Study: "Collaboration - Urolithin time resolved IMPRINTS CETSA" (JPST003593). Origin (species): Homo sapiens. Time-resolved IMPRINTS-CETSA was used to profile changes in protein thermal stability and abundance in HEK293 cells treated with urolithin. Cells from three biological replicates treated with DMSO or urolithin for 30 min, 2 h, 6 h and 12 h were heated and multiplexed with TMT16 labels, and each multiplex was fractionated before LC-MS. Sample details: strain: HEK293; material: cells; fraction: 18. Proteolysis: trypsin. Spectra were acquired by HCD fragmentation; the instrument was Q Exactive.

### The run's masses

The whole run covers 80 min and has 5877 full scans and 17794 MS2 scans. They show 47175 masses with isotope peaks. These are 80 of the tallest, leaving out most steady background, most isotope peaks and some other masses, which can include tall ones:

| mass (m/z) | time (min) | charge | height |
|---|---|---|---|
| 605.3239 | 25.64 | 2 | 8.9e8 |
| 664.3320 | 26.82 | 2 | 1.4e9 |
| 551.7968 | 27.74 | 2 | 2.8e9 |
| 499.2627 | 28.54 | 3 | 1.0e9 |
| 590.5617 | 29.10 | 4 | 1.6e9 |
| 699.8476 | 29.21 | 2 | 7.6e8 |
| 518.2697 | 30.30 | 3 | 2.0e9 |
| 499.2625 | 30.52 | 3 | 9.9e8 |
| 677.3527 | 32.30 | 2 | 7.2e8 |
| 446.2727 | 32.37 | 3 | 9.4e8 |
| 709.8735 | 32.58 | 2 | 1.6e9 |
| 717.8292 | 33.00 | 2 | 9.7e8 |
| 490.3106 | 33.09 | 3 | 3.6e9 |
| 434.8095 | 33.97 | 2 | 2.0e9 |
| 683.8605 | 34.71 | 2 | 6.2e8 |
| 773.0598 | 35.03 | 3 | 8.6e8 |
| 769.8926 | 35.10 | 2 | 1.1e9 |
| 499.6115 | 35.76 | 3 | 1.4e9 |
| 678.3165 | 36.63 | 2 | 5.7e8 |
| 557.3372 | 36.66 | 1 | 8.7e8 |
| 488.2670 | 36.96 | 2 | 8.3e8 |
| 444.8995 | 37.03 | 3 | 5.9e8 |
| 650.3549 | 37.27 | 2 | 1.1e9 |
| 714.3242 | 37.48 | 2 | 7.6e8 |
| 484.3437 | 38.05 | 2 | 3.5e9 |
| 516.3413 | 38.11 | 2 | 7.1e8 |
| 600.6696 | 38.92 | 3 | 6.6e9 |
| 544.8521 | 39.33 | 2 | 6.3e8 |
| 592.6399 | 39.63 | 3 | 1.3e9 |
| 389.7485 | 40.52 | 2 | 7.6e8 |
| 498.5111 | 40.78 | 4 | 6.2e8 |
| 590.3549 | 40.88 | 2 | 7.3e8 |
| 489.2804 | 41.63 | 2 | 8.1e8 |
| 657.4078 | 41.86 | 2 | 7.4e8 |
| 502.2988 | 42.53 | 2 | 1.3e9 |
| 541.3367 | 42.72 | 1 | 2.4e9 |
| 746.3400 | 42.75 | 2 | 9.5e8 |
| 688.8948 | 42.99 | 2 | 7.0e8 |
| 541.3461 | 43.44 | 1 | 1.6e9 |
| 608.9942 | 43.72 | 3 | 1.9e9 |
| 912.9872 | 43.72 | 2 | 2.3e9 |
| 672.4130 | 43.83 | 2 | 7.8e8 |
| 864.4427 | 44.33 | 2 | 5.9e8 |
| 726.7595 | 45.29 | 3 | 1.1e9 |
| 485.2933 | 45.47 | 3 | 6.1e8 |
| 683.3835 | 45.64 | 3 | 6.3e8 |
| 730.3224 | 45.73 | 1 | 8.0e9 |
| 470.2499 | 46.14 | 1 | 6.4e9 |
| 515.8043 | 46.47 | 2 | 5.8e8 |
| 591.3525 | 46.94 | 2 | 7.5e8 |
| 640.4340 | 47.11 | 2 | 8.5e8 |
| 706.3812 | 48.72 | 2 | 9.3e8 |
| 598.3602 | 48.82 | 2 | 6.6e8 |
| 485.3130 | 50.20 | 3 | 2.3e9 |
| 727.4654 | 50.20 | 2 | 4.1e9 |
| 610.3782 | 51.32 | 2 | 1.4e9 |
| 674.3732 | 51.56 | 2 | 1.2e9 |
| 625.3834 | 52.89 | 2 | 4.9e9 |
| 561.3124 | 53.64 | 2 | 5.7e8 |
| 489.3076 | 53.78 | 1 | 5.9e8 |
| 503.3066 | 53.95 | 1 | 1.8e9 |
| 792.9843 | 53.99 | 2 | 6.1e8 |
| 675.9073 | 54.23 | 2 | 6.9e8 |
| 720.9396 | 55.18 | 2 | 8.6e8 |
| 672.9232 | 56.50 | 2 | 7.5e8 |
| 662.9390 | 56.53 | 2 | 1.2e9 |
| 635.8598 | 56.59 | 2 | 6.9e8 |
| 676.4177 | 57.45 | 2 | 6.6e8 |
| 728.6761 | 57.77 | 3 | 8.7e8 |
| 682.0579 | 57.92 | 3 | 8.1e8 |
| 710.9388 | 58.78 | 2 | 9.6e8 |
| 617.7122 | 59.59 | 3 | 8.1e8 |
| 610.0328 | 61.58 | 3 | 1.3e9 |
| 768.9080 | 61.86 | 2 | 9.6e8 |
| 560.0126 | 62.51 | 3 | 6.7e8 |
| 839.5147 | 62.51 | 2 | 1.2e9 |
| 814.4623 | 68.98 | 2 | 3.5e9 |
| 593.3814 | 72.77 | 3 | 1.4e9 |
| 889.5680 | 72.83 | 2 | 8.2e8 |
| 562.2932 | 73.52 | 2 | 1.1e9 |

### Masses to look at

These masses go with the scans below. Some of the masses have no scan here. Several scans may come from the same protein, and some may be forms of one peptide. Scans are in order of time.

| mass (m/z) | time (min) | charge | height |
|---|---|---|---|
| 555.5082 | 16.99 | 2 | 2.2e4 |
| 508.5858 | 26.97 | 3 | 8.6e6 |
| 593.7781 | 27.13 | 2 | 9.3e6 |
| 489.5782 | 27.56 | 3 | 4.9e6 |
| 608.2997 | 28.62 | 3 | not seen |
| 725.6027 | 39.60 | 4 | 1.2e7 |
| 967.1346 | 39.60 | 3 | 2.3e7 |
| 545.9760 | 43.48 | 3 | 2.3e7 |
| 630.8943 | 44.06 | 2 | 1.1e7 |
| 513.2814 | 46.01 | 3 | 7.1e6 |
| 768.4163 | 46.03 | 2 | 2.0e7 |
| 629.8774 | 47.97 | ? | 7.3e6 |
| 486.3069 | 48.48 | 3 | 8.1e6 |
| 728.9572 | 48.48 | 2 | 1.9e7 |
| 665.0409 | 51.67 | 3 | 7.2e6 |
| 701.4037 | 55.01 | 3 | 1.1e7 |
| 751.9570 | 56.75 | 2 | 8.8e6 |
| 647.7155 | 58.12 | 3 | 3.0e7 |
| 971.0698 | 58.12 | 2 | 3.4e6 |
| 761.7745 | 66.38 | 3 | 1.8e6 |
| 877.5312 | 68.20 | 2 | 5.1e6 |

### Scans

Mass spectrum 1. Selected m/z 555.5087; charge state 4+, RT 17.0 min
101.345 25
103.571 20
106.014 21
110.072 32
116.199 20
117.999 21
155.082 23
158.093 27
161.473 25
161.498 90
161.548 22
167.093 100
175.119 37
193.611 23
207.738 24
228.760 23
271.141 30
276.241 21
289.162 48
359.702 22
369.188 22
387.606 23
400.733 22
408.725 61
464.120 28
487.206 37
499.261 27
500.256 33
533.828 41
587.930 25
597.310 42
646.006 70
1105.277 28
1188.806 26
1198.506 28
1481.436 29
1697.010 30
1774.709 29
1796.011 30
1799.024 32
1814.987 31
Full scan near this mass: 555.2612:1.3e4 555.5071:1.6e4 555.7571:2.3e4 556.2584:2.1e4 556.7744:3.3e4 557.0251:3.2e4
Identified fragments: nothing assigned
Call: unknown

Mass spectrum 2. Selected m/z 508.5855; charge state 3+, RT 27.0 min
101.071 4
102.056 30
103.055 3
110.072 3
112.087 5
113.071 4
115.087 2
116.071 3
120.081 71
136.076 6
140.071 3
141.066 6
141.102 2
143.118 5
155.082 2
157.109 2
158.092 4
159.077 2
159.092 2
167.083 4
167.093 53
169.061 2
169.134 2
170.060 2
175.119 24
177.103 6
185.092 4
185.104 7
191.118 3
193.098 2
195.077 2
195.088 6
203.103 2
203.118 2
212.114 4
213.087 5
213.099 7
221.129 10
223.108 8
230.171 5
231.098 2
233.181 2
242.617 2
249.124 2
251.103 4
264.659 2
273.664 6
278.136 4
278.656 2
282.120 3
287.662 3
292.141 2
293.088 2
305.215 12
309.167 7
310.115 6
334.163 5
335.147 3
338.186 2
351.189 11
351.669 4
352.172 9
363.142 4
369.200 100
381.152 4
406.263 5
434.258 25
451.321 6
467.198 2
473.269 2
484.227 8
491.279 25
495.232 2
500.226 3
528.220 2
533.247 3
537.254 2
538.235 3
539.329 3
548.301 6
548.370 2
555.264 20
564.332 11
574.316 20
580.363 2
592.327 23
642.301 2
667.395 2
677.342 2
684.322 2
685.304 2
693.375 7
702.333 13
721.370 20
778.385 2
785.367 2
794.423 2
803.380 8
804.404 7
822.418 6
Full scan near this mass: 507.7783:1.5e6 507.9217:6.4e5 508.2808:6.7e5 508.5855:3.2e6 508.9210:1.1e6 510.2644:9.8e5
Identified fragments: y1 at 175.119, y2 at 369.200, y2^2 at 185.104, y3 at 484.227, y3^2 at 242.617, y4 at 555.264, y4^2 at 278.136, y5 at 702.333, y5^2 at 351.669, y6 at 803.380, b1 at 434.258, b2 at 491.279, b3 at 592.327, b4 at 721.370, b5 at 822.418, y1-18 at 157.109, y1-17 at 158.092, y2-18 at 351.189, y2-17 at 352.172, y3-17 at 467.198, y4-18 at 537.254, y4-17 at 538.235, y5-18 at 684.322, y5-17 at 685.304, y6-18 at 785.367, b2-18 at 473.269, b3-18 at 574.316, b5-18 at 804.404, a1 at 406.263, a3 at 564.332, a4 at 693.375, a5 at 794.423, internal-GT-18 at 141.066, internal-GT at 159.077, internal-TE-28 at 203.103, internal-TE-18 at 213.087, internal-TF-28 at 221.129, internal-TE at 231.098, internal-TF at 249.124, internal-DH(+57.02)-28 at 282.120, internal-DH(+57.02) at 310.115, internal-ADH(+57.02) at 381.152, internal-FADH(+57.02) at 528.220, imm. E at 102.056, imm. H at 110.072, imm. R-17 at 112.087, imm. F at 120.081, whole tag at 305.215
Call: (+304.21)-EGTETFADH(+57.02)R
Confidence: 0.90
From: Talin-1 (TLN1, Q9Y490)

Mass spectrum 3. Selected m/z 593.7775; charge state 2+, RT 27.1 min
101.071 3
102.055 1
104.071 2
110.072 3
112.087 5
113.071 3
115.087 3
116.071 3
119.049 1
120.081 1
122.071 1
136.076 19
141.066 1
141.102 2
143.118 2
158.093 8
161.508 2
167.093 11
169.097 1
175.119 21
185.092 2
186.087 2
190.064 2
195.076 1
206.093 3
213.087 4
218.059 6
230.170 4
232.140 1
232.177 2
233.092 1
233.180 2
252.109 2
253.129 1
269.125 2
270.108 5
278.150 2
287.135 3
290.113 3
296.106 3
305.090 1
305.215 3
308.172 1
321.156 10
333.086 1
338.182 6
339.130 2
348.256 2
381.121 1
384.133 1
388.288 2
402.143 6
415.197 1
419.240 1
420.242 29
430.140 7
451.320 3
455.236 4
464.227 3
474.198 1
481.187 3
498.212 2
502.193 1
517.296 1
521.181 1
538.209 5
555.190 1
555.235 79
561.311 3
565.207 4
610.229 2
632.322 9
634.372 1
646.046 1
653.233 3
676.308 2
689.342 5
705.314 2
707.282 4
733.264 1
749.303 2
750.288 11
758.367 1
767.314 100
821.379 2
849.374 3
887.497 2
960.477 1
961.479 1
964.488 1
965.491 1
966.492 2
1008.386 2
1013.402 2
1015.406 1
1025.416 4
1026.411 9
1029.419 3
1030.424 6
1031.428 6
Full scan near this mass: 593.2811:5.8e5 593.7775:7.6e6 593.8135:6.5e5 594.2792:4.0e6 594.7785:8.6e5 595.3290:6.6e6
Identified fragments: y1 at 175.119, y2 at 338.182, y3 at 498.212, y4 at 555.235, y6 at 767.314, b1 at 420.242, b2 at 517.296, b3 at 632.322, b4 at 689.342, b5 at 849.374, y1-17 at 158.093, y2-17 at 321.156, y3-17 at 481.187, y4-17 at 538.209, y5-17 at 653.233, y6-18 at 749.303, y6-17 at 750.288, a5 at 821.379, internal-PD-28 at 185.092, internal-GC(+57.02)-28 at 190.064, internal-PD at 213.087, internal-GC(+57.02) at 218.059, internal-PDG at 270.108, internal-DGC(+57.02) at 333.086, internal-GC(+57.02)Y at 381.121, internal-PDGC(+57.02) at 430.140, imm. R-17 at 112.087, imm. Y at 136.076, whole tag at 305.215
Call: (+304.21)-DPDGC(+57.02)YR
Confidence: 0.99
From: Cytochrome c oxidase assembly factor 7 (COA7, Q96BR5)

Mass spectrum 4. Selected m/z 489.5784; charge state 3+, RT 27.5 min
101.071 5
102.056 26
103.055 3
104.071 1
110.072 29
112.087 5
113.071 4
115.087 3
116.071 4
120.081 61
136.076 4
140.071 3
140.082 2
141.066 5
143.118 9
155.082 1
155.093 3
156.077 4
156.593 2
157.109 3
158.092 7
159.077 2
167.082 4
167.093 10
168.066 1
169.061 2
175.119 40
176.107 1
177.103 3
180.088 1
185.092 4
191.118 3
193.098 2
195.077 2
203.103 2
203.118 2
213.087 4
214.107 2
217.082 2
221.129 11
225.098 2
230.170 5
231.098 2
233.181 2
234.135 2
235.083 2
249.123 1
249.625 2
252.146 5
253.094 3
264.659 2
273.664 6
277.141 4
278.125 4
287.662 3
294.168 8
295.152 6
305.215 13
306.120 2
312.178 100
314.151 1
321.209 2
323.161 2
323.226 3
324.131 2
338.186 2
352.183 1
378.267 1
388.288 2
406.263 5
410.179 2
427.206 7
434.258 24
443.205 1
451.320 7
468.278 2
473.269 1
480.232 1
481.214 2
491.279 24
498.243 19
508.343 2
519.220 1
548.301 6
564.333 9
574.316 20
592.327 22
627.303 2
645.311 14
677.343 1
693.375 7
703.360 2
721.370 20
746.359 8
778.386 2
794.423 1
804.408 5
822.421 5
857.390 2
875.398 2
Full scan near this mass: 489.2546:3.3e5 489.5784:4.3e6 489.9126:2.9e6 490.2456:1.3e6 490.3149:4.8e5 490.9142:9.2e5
Compared with scan 2, the neutral mass is about 57.02 Da lighter. The peaks in common include scan 2's b1, b2, b3, b4, b5 and y1. Moved by the same mass, divided by the ion's charge: scan 2's y2 to 312.178, y2^2 to 156.593, y3 to 427.206, y3^2 to 214.107, y4 to 498.243.
Identified fragments: y1 at 175.119, y2 at 312.178, y2^2 at 156.593, y3 at 427.206, y3^2 at 214.107, y4 at 498.243, y4^2 at 249.625, y5 at 645.311, y5^2 at 323.161, y6 at 746.359, y7 at 875.398, b1 at 434.258, b2 at 491.279, b3 at 592.327, b4 at 721.370, b5 at 822.421, y1-18 at 157.109, y1-17 at 158.092, y2-18 at 294.168, y2-17 at 295.152, y3-17 at 410.179, y4-18 at 480.232, y4-17 at 481.214, y5-18 at 627.303, y5-18^2 at 314.151, y7-18 at 857.390, b2-18 at 473.269, b3-18 at 574.316, b4-18 at 703.360, b5-18 at 804.408, a1 at 406.263, a3 at 564.333, a4 at 693.375, a5 at 794.423, internal-GT-18 at 141.066, internal-GT at 159.077, internal-TE-28 at 203.103, internal-TE-18 at 213.087, internal-TF-28 at 221.129, internal-DH-28 at 225.098, internal-TE at 231.098, internal-TF at 249.123, internal-DH at 253.094, internal-ADH at 324.131, imm. E at 102.056, imm. H at 110.072, imm. R-17 at 112.087, imm. F at 120.081, whole tag at 305.215
Call: (+304.21)-EGTETFADHR
Confidence: 0.99
From: Talin-1 (TLN1, Q9Y490)

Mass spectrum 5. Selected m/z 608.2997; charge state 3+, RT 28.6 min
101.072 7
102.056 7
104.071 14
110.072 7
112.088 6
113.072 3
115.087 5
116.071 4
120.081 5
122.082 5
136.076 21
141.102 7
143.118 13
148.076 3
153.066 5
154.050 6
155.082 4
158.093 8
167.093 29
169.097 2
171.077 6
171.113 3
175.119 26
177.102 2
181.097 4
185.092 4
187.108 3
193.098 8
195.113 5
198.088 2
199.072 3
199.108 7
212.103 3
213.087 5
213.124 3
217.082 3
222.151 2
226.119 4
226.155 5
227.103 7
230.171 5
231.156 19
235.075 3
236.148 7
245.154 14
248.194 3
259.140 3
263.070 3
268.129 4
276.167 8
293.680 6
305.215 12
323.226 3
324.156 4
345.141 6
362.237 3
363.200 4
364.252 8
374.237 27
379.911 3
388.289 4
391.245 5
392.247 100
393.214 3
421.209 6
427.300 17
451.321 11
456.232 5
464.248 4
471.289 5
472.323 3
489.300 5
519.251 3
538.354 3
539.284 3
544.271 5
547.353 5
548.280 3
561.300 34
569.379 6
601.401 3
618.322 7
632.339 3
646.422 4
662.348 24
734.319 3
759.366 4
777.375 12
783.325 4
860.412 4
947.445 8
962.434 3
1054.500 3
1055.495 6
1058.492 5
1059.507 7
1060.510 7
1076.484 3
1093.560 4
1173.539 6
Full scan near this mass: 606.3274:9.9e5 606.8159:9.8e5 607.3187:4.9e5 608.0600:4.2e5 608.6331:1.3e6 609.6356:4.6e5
Identified fragments: y1 at 175.119, y2 at 276.167, y3 at 363.200, y4 at 464.248, y5 at 561.300, y6 at 662.348, y7 at 777.375, b1 at 392.247, b2 at 489.300, y1-17 at 158.093, y2-17 at 259.140, y5-17 at 544.271, y7-18 at 759.366, y8-64 at 860.412, y9-64 at 947.445, y10-64 at 1076.484, y11-64 at 1173.539, b2-18 at 471.289, a1 at 364.252, internal-PPE at 324.156, internal-PPPE at 421.209, imm. E at 102.056, imm. R-17 at 112.088, whole tag at 305.215
Call: (+304.21)-SPPPESM(+15.99)DTPTSTR
Confidence: 0.99
From: Proliferation marker protein Ki-67 (MKI67, P46013)

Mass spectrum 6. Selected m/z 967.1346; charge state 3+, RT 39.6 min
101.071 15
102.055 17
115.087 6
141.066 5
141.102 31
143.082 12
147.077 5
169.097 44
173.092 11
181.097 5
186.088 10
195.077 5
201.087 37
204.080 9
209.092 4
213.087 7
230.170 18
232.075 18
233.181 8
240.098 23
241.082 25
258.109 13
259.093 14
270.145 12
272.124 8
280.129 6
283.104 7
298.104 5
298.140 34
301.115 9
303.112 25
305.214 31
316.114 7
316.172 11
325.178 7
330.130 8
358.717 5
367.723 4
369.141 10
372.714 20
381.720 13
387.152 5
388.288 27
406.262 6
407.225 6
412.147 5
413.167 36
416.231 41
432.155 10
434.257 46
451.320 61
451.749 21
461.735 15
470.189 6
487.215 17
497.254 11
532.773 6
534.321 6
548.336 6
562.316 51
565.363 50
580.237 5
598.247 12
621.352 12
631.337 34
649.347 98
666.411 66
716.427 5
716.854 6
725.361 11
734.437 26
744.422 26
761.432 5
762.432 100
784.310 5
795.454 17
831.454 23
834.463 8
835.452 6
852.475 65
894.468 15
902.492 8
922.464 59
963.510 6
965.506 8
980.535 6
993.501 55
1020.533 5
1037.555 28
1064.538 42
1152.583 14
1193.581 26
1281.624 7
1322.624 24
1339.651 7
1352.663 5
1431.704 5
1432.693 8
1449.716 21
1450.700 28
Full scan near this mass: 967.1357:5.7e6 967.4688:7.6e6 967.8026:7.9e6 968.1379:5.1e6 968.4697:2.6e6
Identified fragments: y1 at 451.320, y2 at 565.363, y3 at 666.411, y4 at 795.454, y5 at 852.475, y6 at 980.535, y7 at 1037.555, y8 at 1152.583, y9 at 1281.624, y10 at 1352.663, y11 at 1449.716, y11^2 at 725.361, b1 at 434.257, b2 at 562.316, b3 at 649.347, b4 at 762.432, b5 at 922.464, b6 at 993.501, b7 at 1064.538, b8 at 1193.581, b9 at 1322.624, y2-17 at 548.336, y5-18 at 834.463, y5-17 at 835.452, y6-17 at 963.510, y7-17 at 1020.533, y11-18 at 1431.704, y11-17^2 at 716.854, b3-18 at 631.337, b4-18 at 744.422, a1 at 406.262, a2 at 534.321, a3 at 621.352, a4 at 734.437, a5 at 894.468, a6 at 965.506, internal-AA-28 at 115.087, internal-PA-28 at 141.102, internal-AA at 143.082, internal-PA at 169.097, internal-AE-28 at 173.092, internal-GQ at 186.088, internal-AE at 201.087, internal-C(+57.02)A-28 at 204.080, internal-C(+57.02)A at 232.075, internal-EQ-18 at 240.098, internal-EE-18 at 241.082, internal-EQ at 258.109, internal-EE at 259.093, internal-AAE at 272.124, internal-PAE-18 at 280.129, internal-AED-18 at 298.104, internal-PAE at 298.140, internal-DGQ at 301.115, internal-C(+57.02)AA at 303.112, internal-AED at 316.114, internal-AEE at 330.130, internal-EEQ-18 at 369.141, internal-EEQ at 387.152, internal-PAED at 413.167, internal-C(+57.02)AAE at 432.155, internal-PAEDG at 470.189, internal-PAEDGQ at 598.247, imm. Q at 101.071, imm. E at 102.055, whole tag at 305.214
Call: (+304.21)-EQSIC(+57.02)AAEEQPAEDGQGETNK(+304.21)
Confidence: 0.99
From: Translocation protein SEC63 homolog (SEC63, Q9UGP8)

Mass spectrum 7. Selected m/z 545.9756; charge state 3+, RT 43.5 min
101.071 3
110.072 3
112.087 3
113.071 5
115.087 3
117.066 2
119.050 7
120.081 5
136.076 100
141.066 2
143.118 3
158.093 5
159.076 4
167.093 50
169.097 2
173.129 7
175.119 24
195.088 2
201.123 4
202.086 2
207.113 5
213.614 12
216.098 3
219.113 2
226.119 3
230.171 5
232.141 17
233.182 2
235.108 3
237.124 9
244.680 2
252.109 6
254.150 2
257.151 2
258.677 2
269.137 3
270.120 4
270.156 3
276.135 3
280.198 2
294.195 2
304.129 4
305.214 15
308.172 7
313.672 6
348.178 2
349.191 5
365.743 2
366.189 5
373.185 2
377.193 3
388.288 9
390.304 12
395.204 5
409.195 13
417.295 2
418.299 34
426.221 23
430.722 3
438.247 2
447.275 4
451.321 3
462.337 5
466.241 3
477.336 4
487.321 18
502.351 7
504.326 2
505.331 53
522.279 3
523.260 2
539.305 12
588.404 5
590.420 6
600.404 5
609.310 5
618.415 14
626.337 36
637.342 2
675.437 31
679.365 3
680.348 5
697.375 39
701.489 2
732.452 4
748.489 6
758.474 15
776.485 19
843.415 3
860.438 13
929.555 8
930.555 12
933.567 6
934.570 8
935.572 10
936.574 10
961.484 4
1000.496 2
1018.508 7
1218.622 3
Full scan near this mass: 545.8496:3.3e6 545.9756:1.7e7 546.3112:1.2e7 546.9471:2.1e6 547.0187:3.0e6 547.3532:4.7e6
Identified fragments: y1 at 175.119, y2 at 232.141, y3 at 426.221, y3^2 at 213.614, y4 at 539.305, y4^2 at 270.156, y5 at 626.337, y5^2 at 313.672, y6 at 697.375, y6^2 at 349.191, y7 at 860.438, y7^2 at 430.722, y8 at 961.484, y9 at 1018.508, y11 at 1218.622, b1 at 418.299, b2 at 505.331, b3 at 618.415, b4 at 675.437, b5 at 776.485, y1-17 at 158.093, y3-17 at 409.195, y4-17 at 522.279, y5-17 at 609.310, y6-18 at 679.365, y6-17 at 680.348, y7-17 at 843.415, y9-18 at 1000.496, b2-18 at 487.321, b3-18 at 600.404, b5-18 at 758.474, a1 at 390.304, a2 at 477.336, a3 at 590.420, a5 at 748.489, internal-GT-18 at 141.066, internal-GT at 159.076, internal-SL-28 at 173.129, internal-SL at 201.123, internal-YA-28 at 207.113, internal-YA at 235.108, internal-H(+57.02)G at 252.109, internal-LH(+57.02) at 308.172, internal-SLH(+57.02)-18 at 377.193, internal-SLH(+57.02) at 395.204, internal-ASLH(+57.02) at 466.241, imm. H at 110.072, imm. R-17 at 112.087, imm. Y at 136.076, whole tag at 305.214
Call: (+304.21)-LSLGTYASLH(+57.02)GR
Confidence: 0.90
From: LIM domain and actin-binding protein 1 (LIMA1, Q9UHB6)

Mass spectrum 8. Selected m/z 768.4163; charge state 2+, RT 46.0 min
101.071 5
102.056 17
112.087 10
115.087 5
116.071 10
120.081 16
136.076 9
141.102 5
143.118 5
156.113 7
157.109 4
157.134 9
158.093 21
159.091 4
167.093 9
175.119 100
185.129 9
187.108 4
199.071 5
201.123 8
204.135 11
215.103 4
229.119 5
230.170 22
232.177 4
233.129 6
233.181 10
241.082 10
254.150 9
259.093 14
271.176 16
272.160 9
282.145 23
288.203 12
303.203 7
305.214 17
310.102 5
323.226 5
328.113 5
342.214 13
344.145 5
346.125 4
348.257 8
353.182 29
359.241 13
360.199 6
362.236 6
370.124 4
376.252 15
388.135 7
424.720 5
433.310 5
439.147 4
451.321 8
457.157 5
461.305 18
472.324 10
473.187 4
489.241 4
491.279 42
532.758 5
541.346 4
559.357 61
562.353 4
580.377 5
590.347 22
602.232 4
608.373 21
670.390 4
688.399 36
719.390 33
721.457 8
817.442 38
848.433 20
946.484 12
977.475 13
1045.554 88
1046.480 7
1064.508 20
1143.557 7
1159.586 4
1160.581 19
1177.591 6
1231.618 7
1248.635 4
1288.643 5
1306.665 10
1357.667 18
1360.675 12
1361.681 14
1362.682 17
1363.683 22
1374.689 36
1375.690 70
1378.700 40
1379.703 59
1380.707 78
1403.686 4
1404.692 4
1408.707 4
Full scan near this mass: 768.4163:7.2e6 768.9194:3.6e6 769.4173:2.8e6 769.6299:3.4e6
Identified fragments: y1 at 175.119, y2 at 288.203, y3 at 359.241, y4 at 472.324, y5 at 559.357, y6 at 688.399, y7 at 817.442, y8 at 946.484, y9 at 1045.554, y10 at 1160.581, b1 at 376.252, b2 at 491.279, b3 at 590.347, b4 at 719.390, b5 at 848.433, b6 at 977.475, b7 at 1064.508, b8 at 1177.591, b9 at 1248.635, y1-18 at 157.109, y1-17 at 158.093, y2-17 at 271.176, y3-17 at 342.214, y5-18 at 541.346, y6-18 at 670.390, y10-17 at 1143.557, b8-18 at 1159.586, a1 at 348.257, a3 at 562.353, internal-LA-28 at 157.134, internal-LA at 185.129, internal-DV-28 at 187.108, internal-SL at 201.123, internal-DV at 215.103, internal-VE at 229.119, internal-EE-18 at 241.082, internal-SLA-18 at 254.150, internal-EE at 259.093, internal-SLA at 272.160, internal-EES-18 at 328.113, internal-DVE at 344.145, internal-EES at 346.125, internal-EEE-18 at 370.124, internal-EEE at 388.135, internal-DVEE at 473.187, imm. E at 102.056, imm. R-17 at 112.087, whole tag at 305.214
Call: (+304.21)-ADVEEESLALR
Confidence: 0.99
From: Proliferation marker protein Ki-67 (MKI67, P46013)

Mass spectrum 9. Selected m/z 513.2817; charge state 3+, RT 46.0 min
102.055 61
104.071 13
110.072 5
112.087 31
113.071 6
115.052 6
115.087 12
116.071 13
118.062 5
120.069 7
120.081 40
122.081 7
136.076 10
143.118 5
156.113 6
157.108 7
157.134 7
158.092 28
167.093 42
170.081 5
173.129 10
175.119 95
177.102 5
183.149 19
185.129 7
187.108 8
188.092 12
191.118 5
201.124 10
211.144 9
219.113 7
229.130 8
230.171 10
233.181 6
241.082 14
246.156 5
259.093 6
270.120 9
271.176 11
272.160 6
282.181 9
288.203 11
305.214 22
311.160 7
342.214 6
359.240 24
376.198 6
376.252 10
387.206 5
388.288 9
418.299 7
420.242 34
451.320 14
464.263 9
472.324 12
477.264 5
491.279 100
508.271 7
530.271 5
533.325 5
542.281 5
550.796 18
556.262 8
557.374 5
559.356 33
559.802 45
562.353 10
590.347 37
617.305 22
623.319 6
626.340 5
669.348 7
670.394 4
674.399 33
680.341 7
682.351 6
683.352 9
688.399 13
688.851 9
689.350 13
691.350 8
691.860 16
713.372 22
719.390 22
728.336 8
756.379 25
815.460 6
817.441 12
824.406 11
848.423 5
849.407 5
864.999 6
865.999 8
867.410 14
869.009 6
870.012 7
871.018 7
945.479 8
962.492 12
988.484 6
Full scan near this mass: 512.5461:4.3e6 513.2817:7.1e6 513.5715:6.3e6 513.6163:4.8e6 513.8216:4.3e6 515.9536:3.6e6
Identified fragments: y1 at 175.119, y2 at 288.203, y3 at 359.240, y4 at 472.324, y5 at 559.356, y6 at 688.399, y7 at 817.441, b1 at 376.252, b2 at 491.279, b3 at 590.347, b4 at 719.390, y1-18 at 157.108, y1-17 at 158.092, y2-17 at 271.176, y3-17 at 342.214, y6-18 at 670.394, a3 at 562.353, internal-SLA at 272.160, imm. E at 102.055, imm. R-17 at 112.087, whole tag at 305.214
Call: (+304.21)-ADVEEESLALR picked at isotope +2
Confidence: 0.99
From: Proliferation marker protein Ki-67 (MKI67, P46013)

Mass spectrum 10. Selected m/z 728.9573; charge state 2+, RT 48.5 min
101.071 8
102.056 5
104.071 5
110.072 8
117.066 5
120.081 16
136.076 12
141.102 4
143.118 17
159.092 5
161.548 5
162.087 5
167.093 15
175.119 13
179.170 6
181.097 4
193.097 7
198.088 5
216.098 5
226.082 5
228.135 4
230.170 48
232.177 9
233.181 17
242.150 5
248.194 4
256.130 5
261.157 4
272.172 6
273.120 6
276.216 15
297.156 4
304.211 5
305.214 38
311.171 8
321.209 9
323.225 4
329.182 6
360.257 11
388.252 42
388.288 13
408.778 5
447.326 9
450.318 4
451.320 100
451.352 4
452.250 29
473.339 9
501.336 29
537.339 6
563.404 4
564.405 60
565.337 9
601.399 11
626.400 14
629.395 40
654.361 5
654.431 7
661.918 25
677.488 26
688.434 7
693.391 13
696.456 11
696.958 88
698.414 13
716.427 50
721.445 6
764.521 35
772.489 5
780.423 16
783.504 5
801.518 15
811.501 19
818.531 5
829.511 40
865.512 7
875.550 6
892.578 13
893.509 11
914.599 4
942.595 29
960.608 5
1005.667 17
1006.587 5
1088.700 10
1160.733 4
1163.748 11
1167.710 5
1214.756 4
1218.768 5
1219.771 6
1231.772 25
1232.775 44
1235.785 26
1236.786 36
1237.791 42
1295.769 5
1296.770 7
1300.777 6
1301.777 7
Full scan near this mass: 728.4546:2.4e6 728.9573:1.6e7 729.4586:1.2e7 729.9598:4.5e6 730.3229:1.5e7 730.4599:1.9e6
Identified fragments: y1 at 451.320, y2 at 564.405, y3 at 677.488, y4 at 764.521, y5 at 892.578, y6 at 1005.667, b1 at 452.250, b2 at 565.337, b3 at 693.391, b4 at 780.423, b5 at 893.509, b6 at 1006.587, y5-17 at 875.550, b2-64 at 501.336, b3-64 at 629.395, b4-64 at 716.427, b5-64 at 829.511, b6-64 at 942.595, a2 at 537.339, a5 at 865.512, precursor-64^2 at 696.958, internal-LQS-18 at 311.171, internal-LQS at 329.182, imm. Q at 101.071, whole tag at 305.214
Call: (+304.21)-M(+15.99)LQSLLK(+304.21)
Confidence: 0.95
From: Unconventional myosin-VI (MYO6, Q9UM54) (or a close relative)

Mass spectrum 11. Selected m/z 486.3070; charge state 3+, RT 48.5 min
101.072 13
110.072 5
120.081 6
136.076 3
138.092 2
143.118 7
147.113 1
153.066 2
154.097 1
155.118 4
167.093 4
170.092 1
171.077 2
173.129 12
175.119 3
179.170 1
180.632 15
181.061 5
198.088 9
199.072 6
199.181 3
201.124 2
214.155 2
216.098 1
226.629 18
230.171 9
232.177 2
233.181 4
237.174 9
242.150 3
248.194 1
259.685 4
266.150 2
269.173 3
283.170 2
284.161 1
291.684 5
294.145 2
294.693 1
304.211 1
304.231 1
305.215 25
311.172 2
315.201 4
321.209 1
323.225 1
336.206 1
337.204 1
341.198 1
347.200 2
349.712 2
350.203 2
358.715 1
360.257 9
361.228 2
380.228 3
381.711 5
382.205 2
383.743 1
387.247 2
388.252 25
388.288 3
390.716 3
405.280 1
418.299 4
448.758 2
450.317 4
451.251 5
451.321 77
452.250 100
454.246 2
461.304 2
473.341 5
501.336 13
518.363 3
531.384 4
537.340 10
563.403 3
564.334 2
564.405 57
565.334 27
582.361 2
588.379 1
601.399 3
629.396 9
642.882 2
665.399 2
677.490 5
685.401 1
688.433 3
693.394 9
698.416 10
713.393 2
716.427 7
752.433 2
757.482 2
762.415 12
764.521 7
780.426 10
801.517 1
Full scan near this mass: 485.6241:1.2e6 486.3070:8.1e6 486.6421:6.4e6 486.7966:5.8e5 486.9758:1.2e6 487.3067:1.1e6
The same neutral mass as scan 10, in a different charge state and at about the same time. Recurring here: scan 10's b1, b2, b3, b4, y1, y2, y3 and y4.
Identified fragments: y1 at 451.321, y2 at 564.405, y3 at 677.490, y4 at 764.521, b1 at 452.250, b2 at 565.334, b3 at 693.394, b4 at 780.426, b2-64 at 501.336, b3-64 at 629.396, b4-64 at 716.427, b4-18 at 762.415, a2 at 537.340, a3 at 665.399, a4 at 752.433, internal-SL-28 at 173.129, internal-QS-18 at 198.088, internal-SL at 201.124, internal-LQ-28 at 214.155, internal-QS at 216.098, internal-LQ at 242.150, imm. Q at 101.072, whole tag at 305.215
Call: (+304.21)-M(+15.99)LQSLLK(+304.21)
Confidence: 0.95
From: Unconventional myosin-VI (MYO6, Q9UM54) (or a close relative)

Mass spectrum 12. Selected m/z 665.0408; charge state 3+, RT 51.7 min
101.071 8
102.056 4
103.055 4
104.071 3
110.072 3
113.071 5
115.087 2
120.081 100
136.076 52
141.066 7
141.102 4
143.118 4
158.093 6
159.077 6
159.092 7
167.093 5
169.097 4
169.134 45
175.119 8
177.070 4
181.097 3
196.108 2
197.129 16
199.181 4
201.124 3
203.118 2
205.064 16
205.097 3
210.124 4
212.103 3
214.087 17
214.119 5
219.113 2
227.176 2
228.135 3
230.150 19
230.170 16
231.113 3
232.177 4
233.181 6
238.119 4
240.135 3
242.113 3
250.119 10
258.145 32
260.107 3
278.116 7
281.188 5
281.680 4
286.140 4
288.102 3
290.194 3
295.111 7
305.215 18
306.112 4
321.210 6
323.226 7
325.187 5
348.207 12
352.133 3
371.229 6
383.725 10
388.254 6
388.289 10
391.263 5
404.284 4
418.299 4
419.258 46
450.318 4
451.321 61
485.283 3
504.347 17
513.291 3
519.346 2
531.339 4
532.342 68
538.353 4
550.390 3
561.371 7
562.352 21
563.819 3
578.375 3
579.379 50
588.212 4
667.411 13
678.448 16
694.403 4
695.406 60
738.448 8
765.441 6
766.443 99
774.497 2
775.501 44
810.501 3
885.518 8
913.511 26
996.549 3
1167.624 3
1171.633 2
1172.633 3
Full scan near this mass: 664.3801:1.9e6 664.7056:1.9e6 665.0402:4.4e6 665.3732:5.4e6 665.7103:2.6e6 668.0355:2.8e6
Identified fragments: y1 at 451.321, y2 at 579.379, y2^2 at 290.194, y3 at 678.448, y4 at 775.501, y4^2 at 388.254, b1 at 419.258, b2 at 532.342, b3 at 695.406, b4 at 766.443, b5 at 913.511, y2-18 at 561.371, y2-17 at 562.352, y2-17^2 at 281.680, b6-64 at 996.549, a1 at 391.263, a2 at 504.347, a3 at 667.411, a4 at 738.448, a5 at 885.518, internal-GT-18 at 141.066, internal-GT at 159.077, internal-PV-28 at 169.134, internal-M(+15.99)G-28 at 177.070, internal-PV at 197.129, internal-M(+15.99)G at 205.064, internal-AF at 219.113, internal-VQ at 228.135, internal-M(+15.99)GT-18 at 288.102, internal-FM(+15.99) at 295.111, internal-M(+15.99)GT at 306.112, internal-PVQ at 325.187, internal-FM(+15.99)G at 352.133, imm. Q at 101.071, imm. F at 120.081, imm. Y at 136.076, whole tag at 305.215
Call: (+304.21)-NIYAFM(+15.99)GTPVQK(+304.21)
Confidence: 0.99
From: Proliferation marker protein Ki-67 (MKI67, P46013)

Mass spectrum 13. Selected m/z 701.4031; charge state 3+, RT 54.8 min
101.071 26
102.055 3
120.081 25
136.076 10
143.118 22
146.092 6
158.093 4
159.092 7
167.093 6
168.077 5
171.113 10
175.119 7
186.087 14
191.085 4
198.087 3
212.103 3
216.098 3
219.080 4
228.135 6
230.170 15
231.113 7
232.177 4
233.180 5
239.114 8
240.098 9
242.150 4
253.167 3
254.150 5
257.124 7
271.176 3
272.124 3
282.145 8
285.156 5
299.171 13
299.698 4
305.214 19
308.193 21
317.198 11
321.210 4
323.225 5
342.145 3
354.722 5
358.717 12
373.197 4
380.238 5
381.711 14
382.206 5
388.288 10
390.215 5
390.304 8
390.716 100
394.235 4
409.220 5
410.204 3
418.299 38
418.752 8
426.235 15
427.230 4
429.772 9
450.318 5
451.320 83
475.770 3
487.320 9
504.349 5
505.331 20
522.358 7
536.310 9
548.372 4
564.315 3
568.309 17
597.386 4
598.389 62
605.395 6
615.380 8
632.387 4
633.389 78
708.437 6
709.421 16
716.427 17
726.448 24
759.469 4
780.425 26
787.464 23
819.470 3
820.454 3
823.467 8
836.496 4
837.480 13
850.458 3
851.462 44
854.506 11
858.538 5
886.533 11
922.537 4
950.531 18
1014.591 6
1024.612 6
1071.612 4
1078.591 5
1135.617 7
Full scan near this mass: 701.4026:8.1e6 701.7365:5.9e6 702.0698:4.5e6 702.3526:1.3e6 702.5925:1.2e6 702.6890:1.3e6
Identified fragments: y1 at 451.320, y2 at 598.389, y2^2 at 299.698, y3 at 726.448, y4 at 854.506, y6 at 1024.612, b1 at 418.299, b2 at 505.331, b3 at 633.389, b4 at 780.425, b5 at 851.462, b6 at 950.531, b7 at 1078.591, b8 at 1135.617, y3-18 at 708.437, y3-17 at 709.421, y4-18 at 836.496, y4-17 at 837.480, b2-18 at 487.320, b3-18 at 615.380, b4-64 at 716.427, b5-64 at 787.464, b6-64 at 886.533, b7-64 at 1014.591, b8-64 at 1071.612, a1 at 390.304, a3 at 605.395, a5 at 823.467, a6 at 922.537, internal-AV-28 at 143.118, internal-QG-28 at 158.093, internal-AV at 171.113, internal-QG at 186.087, internal-M(+15.99)A-28 at 191.085, internal-SQ-18 at 198.087, internal-SQ at 216.098, internal-M(+15.99)A at 219.080, internal-VQ at 228.135, internal-LQ at 242.150, internal-QQ at 257.124, internal-VQG at 285.156, internal-AVQ at 299.171, internal-QGLQ at 427.230, imm. Q at 101.071, imm. F at 120.081, whole tag at 305.214
Call: (+304.21)-LSQM(+15.99)AVQGLQQFK(+304.21)
Confidence: 0.99
From: Translocation protein SEC63 homolog (SEC63, Q9UGP8)

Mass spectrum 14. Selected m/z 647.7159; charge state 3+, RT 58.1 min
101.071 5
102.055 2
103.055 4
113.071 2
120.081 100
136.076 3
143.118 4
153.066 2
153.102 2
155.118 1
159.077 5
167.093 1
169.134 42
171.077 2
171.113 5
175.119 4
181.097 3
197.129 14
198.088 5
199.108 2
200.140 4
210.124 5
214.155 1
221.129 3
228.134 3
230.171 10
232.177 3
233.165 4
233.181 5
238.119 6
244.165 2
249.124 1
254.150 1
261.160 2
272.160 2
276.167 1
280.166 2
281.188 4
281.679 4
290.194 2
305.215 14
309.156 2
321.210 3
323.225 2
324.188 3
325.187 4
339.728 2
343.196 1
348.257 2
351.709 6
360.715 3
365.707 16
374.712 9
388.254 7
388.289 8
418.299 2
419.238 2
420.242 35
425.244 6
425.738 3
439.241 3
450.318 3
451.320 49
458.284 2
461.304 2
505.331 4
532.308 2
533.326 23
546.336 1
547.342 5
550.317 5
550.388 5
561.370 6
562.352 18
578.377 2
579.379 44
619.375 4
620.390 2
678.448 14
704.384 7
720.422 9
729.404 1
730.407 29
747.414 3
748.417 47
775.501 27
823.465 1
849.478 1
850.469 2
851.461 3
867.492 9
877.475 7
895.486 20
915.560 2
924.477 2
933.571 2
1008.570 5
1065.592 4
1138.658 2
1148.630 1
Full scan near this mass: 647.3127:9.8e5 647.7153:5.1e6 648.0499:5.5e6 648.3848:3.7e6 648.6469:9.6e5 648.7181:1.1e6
Identified fragments: y1 at 451.320, y2 at 579.379, y2^2 at 290.194, y3 at 678.448, y3^2 at 339.728, y4 at 775.501, y4^2 at 388.254, y6 at 933.571, b1 at 420.242, b2 at 533.326, b4 at 748.417, b5 at 895.486, b6 at 1008.570, b7 at 1065.592, y2-18 at 561.370, y2-17 at 562.352, y2-17^2 at 281.679, y6-18 at 915.560, y6-18^2 at 458.284, b4-18 at 730.407, b5-18 at 877.475, b8-18 at 1148.630, a2 at 505.331, a3 at 619.375, a4 at 720.422, a5 at 867.492, internal-LG-28 at 143.118, internal-GT at 159.077, internal-PV-28 at 169.134, internal-LG at 171.113, internal-TP-18 at 181.097, internal-PV at 197.129, internal-TP at 199.108, internal-IN-28 at 200.140, internal-TF-28 at 221.129, internal-IN at 228.134, internal-FL-28 at 233.165, internal-TF at 249.124, internal-LGT-18 at 254.150, internal-FL at 261.160, internal-LGT at 272.160, internal-PVQ at 325.187, imm. Q at 101.071, imm. F at 120.081, whole tag at 305.215
Call: (+304.21)-DINTFLGTPVQK(+304.21)
Confidence: 0.99
From: Proliferation marker protein Ki-67 (MKI67, P46013)

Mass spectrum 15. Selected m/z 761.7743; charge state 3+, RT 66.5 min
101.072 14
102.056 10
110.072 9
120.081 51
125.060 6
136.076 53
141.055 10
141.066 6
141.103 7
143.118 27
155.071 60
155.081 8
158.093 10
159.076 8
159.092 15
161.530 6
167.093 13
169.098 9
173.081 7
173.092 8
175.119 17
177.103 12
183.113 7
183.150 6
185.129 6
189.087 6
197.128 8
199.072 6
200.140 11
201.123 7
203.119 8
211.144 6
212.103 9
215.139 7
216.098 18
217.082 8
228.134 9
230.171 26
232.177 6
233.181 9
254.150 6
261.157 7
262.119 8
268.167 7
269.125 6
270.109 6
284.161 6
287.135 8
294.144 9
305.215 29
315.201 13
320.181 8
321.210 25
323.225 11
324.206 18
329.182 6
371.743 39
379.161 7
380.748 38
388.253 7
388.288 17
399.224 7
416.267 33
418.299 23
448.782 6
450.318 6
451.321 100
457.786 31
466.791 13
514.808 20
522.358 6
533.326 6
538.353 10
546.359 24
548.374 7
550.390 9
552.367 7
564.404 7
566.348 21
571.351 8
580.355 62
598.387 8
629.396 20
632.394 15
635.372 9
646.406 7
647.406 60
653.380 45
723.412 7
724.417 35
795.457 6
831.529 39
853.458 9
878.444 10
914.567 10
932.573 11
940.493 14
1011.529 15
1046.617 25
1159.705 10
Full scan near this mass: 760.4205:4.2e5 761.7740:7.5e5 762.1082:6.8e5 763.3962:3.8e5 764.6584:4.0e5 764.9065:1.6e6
Identified fragments: y1 at 451.321, y2 at 566.348, y3 at 653.380, y4 at 724.417, y5 at 853.458, y6 at 940.493, y7 at 1011.529, b1 at 418.299, b2 at 546.359, b3 at 647.406, b5 at 831.529, b6 at 932.573, b7 at 1046.617, b8 at 1159.705, y3-18 at 635.372, b3-18 at 629.396, b6-18 at 914.567, internal-ATN-18 at 269.125, internal-ATN at 287.135, internal-TNL at 329.182, imm. Q at 101.072, imm. E at 102.056, whole tag at 305.215
Call: (+304.21)-LQTLATNLLASEASDK(+304.21)
Confidence: 0.99
From: WD repeat-containing protein 7 (WDR7, Q9Y4E6)

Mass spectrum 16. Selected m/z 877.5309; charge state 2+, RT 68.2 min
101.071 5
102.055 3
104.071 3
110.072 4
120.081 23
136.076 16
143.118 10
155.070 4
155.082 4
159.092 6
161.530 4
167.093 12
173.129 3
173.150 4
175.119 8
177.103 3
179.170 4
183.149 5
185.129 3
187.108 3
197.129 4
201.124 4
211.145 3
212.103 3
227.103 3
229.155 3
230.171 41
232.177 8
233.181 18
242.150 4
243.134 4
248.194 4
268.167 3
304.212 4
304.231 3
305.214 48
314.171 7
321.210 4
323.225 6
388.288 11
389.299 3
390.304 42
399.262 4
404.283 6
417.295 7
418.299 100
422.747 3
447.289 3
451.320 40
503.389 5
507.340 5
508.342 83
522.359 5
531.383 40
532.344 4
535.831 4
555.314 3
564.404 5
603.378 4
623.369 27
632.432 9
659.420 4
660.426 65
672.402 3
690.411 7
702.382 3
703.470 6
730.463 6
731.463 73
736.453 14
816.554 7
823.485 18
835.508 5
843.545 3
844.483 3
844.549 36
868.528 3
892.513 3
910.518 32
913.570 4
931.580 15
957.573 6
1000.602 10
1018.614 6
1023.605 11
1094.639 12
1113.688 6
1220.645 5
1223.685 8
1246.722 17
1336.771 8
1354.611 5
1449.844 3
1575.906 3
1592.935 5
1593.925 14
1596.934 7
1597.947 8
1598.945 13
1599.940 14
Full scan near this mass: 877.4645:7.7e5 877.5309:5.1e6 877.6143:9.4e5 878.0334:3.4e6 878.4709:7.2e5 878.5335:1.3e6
Identified fragments: y1 at 451.320, y2 at 508.342, y3 at 623.369, y4 at 736.453, y5 at 823.485, y6 at 910.518, y7 at 1023.605, y8 at 1094.639, y9 at 1223.685, y10 at 1336.771, b1 at 418.299, b2 at 531.383, b3 at 660.426, b4 at 731.463, b5 at 844.549, b6 at 931.580, b7 at 1018.614, b9 at 1246.722, y6-18 at 892.513, b6-18 at 913.570, b7-18 at 1000.602, b8-18 at 1113.688, a1 at 390.304, a2 at 503.389, a3 at 632.432, a4 at 703.470, a5 at 816.554, precursor-18^2 at 868.528, internal-IS-28 at 173.129, internal-AI at 185.129, internal-IS at 201.124, internal-LE at 243.134, internal-LEA at 314.171, imm. E at 102.055, whole tag at 305.214
Call: (+304.21)-LLEAISSLDGK(+304.21)
Confidence: 0.99
From: U3 small nucleolar RNA-associated protein 14 homolog A (UTP14A, Q9BVJ6)

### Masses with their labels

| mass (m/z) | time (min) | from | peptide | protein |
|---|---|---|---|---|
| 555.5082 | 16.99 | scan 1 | no label | - |
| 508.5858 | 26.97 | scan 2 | (+304.21)-EGTETFADH(+57.02)R | TLN1 |
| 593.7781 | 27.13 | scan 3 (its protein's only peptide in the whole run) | (+304.21)-DPDGC(+57.02)YR | COA7 (rests on one peptide) |
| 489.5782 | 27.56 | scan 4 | (+304.21)-EGTETFADHR | TLN1 |
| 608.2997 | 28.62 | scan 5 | (+304.21)-SPPPESM(+15.99)DTPTSTR | MKI67 |
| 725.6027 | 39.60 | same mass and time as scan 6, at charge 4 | (+304.21)-EQSIC(+57.02)AAEEQPAEDGQGETNK(+304.21) | SEC63 |
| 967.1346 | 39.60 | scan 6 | (+304.21)-EQSIC(+57.02)AAEEQPAEDGQGETNK(+304.21) | SEC63 |
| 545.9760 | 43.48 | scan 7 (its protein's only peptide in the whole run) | (+304.21)-LSLGTYASLH(+57.02)GR | LIMA1 (rests on one peptide) |
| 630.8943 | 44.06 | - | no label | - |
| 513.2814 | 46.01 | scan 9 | (+304.21)-ADVEEESLALR picked at isotope +2 | MKI67 |
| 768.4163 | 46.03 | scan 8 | (+304.21)-ADVEEESLALR | MKI67 |
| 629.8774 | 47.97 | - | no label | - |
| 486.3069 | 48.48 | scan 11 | (+304.21)-M(+15.99)LQSLLK(+304.21) | MYO6 (or a close relative) |
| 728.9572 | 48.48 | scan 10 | (+304.21)-M(+15.99)LQSLLK(+304.21) | MYO6 (or a close relative) |
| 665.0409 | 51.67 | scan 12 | (+304.21)-NIYAFM(+15.99)GTPVQK(+304.21) | MKI67 |
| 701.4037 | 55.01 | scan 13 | (+304.21)-LSQM(+15.99)AVQGLQQFK(+304.21) | SEC63 |
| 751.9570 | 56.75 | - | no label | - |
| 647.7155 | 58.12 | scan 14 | (+304.21)-DINTFLGTPVQK(+304.21) | MKI67 |
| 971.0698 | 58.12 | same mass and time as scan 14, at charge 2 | (+304.21)-DINTFLGTPVQK(+304.21) | MKI67 |
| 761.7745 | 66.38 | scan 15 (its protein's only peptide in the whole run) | (+304.21)-LQTLATNLLASEASDK(+304.21) | WDR7 (rests on one peptide) |
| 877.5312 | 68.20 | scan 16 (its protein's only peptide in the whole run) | (+304.21)-LLEAISSLDGK(+304.21) | UTP14A (rests on one peptide) |

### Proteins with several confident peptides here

- Scans 5, 8, 9, 12 and 14: 4 peptides of Proliferation marker protein Ki-67 (MKI67, P46013). These scans cover residues 1550-1561, 1794-1805, 2105-2118 and 2246-2256 of its 3256 residues.
- Scans 6 and 13: 2 peptides of Translocation protein SEC63 homolog (SEC63, Q9UGP8). These scans cover residues 369-381 and 486-506 of its 760 residues.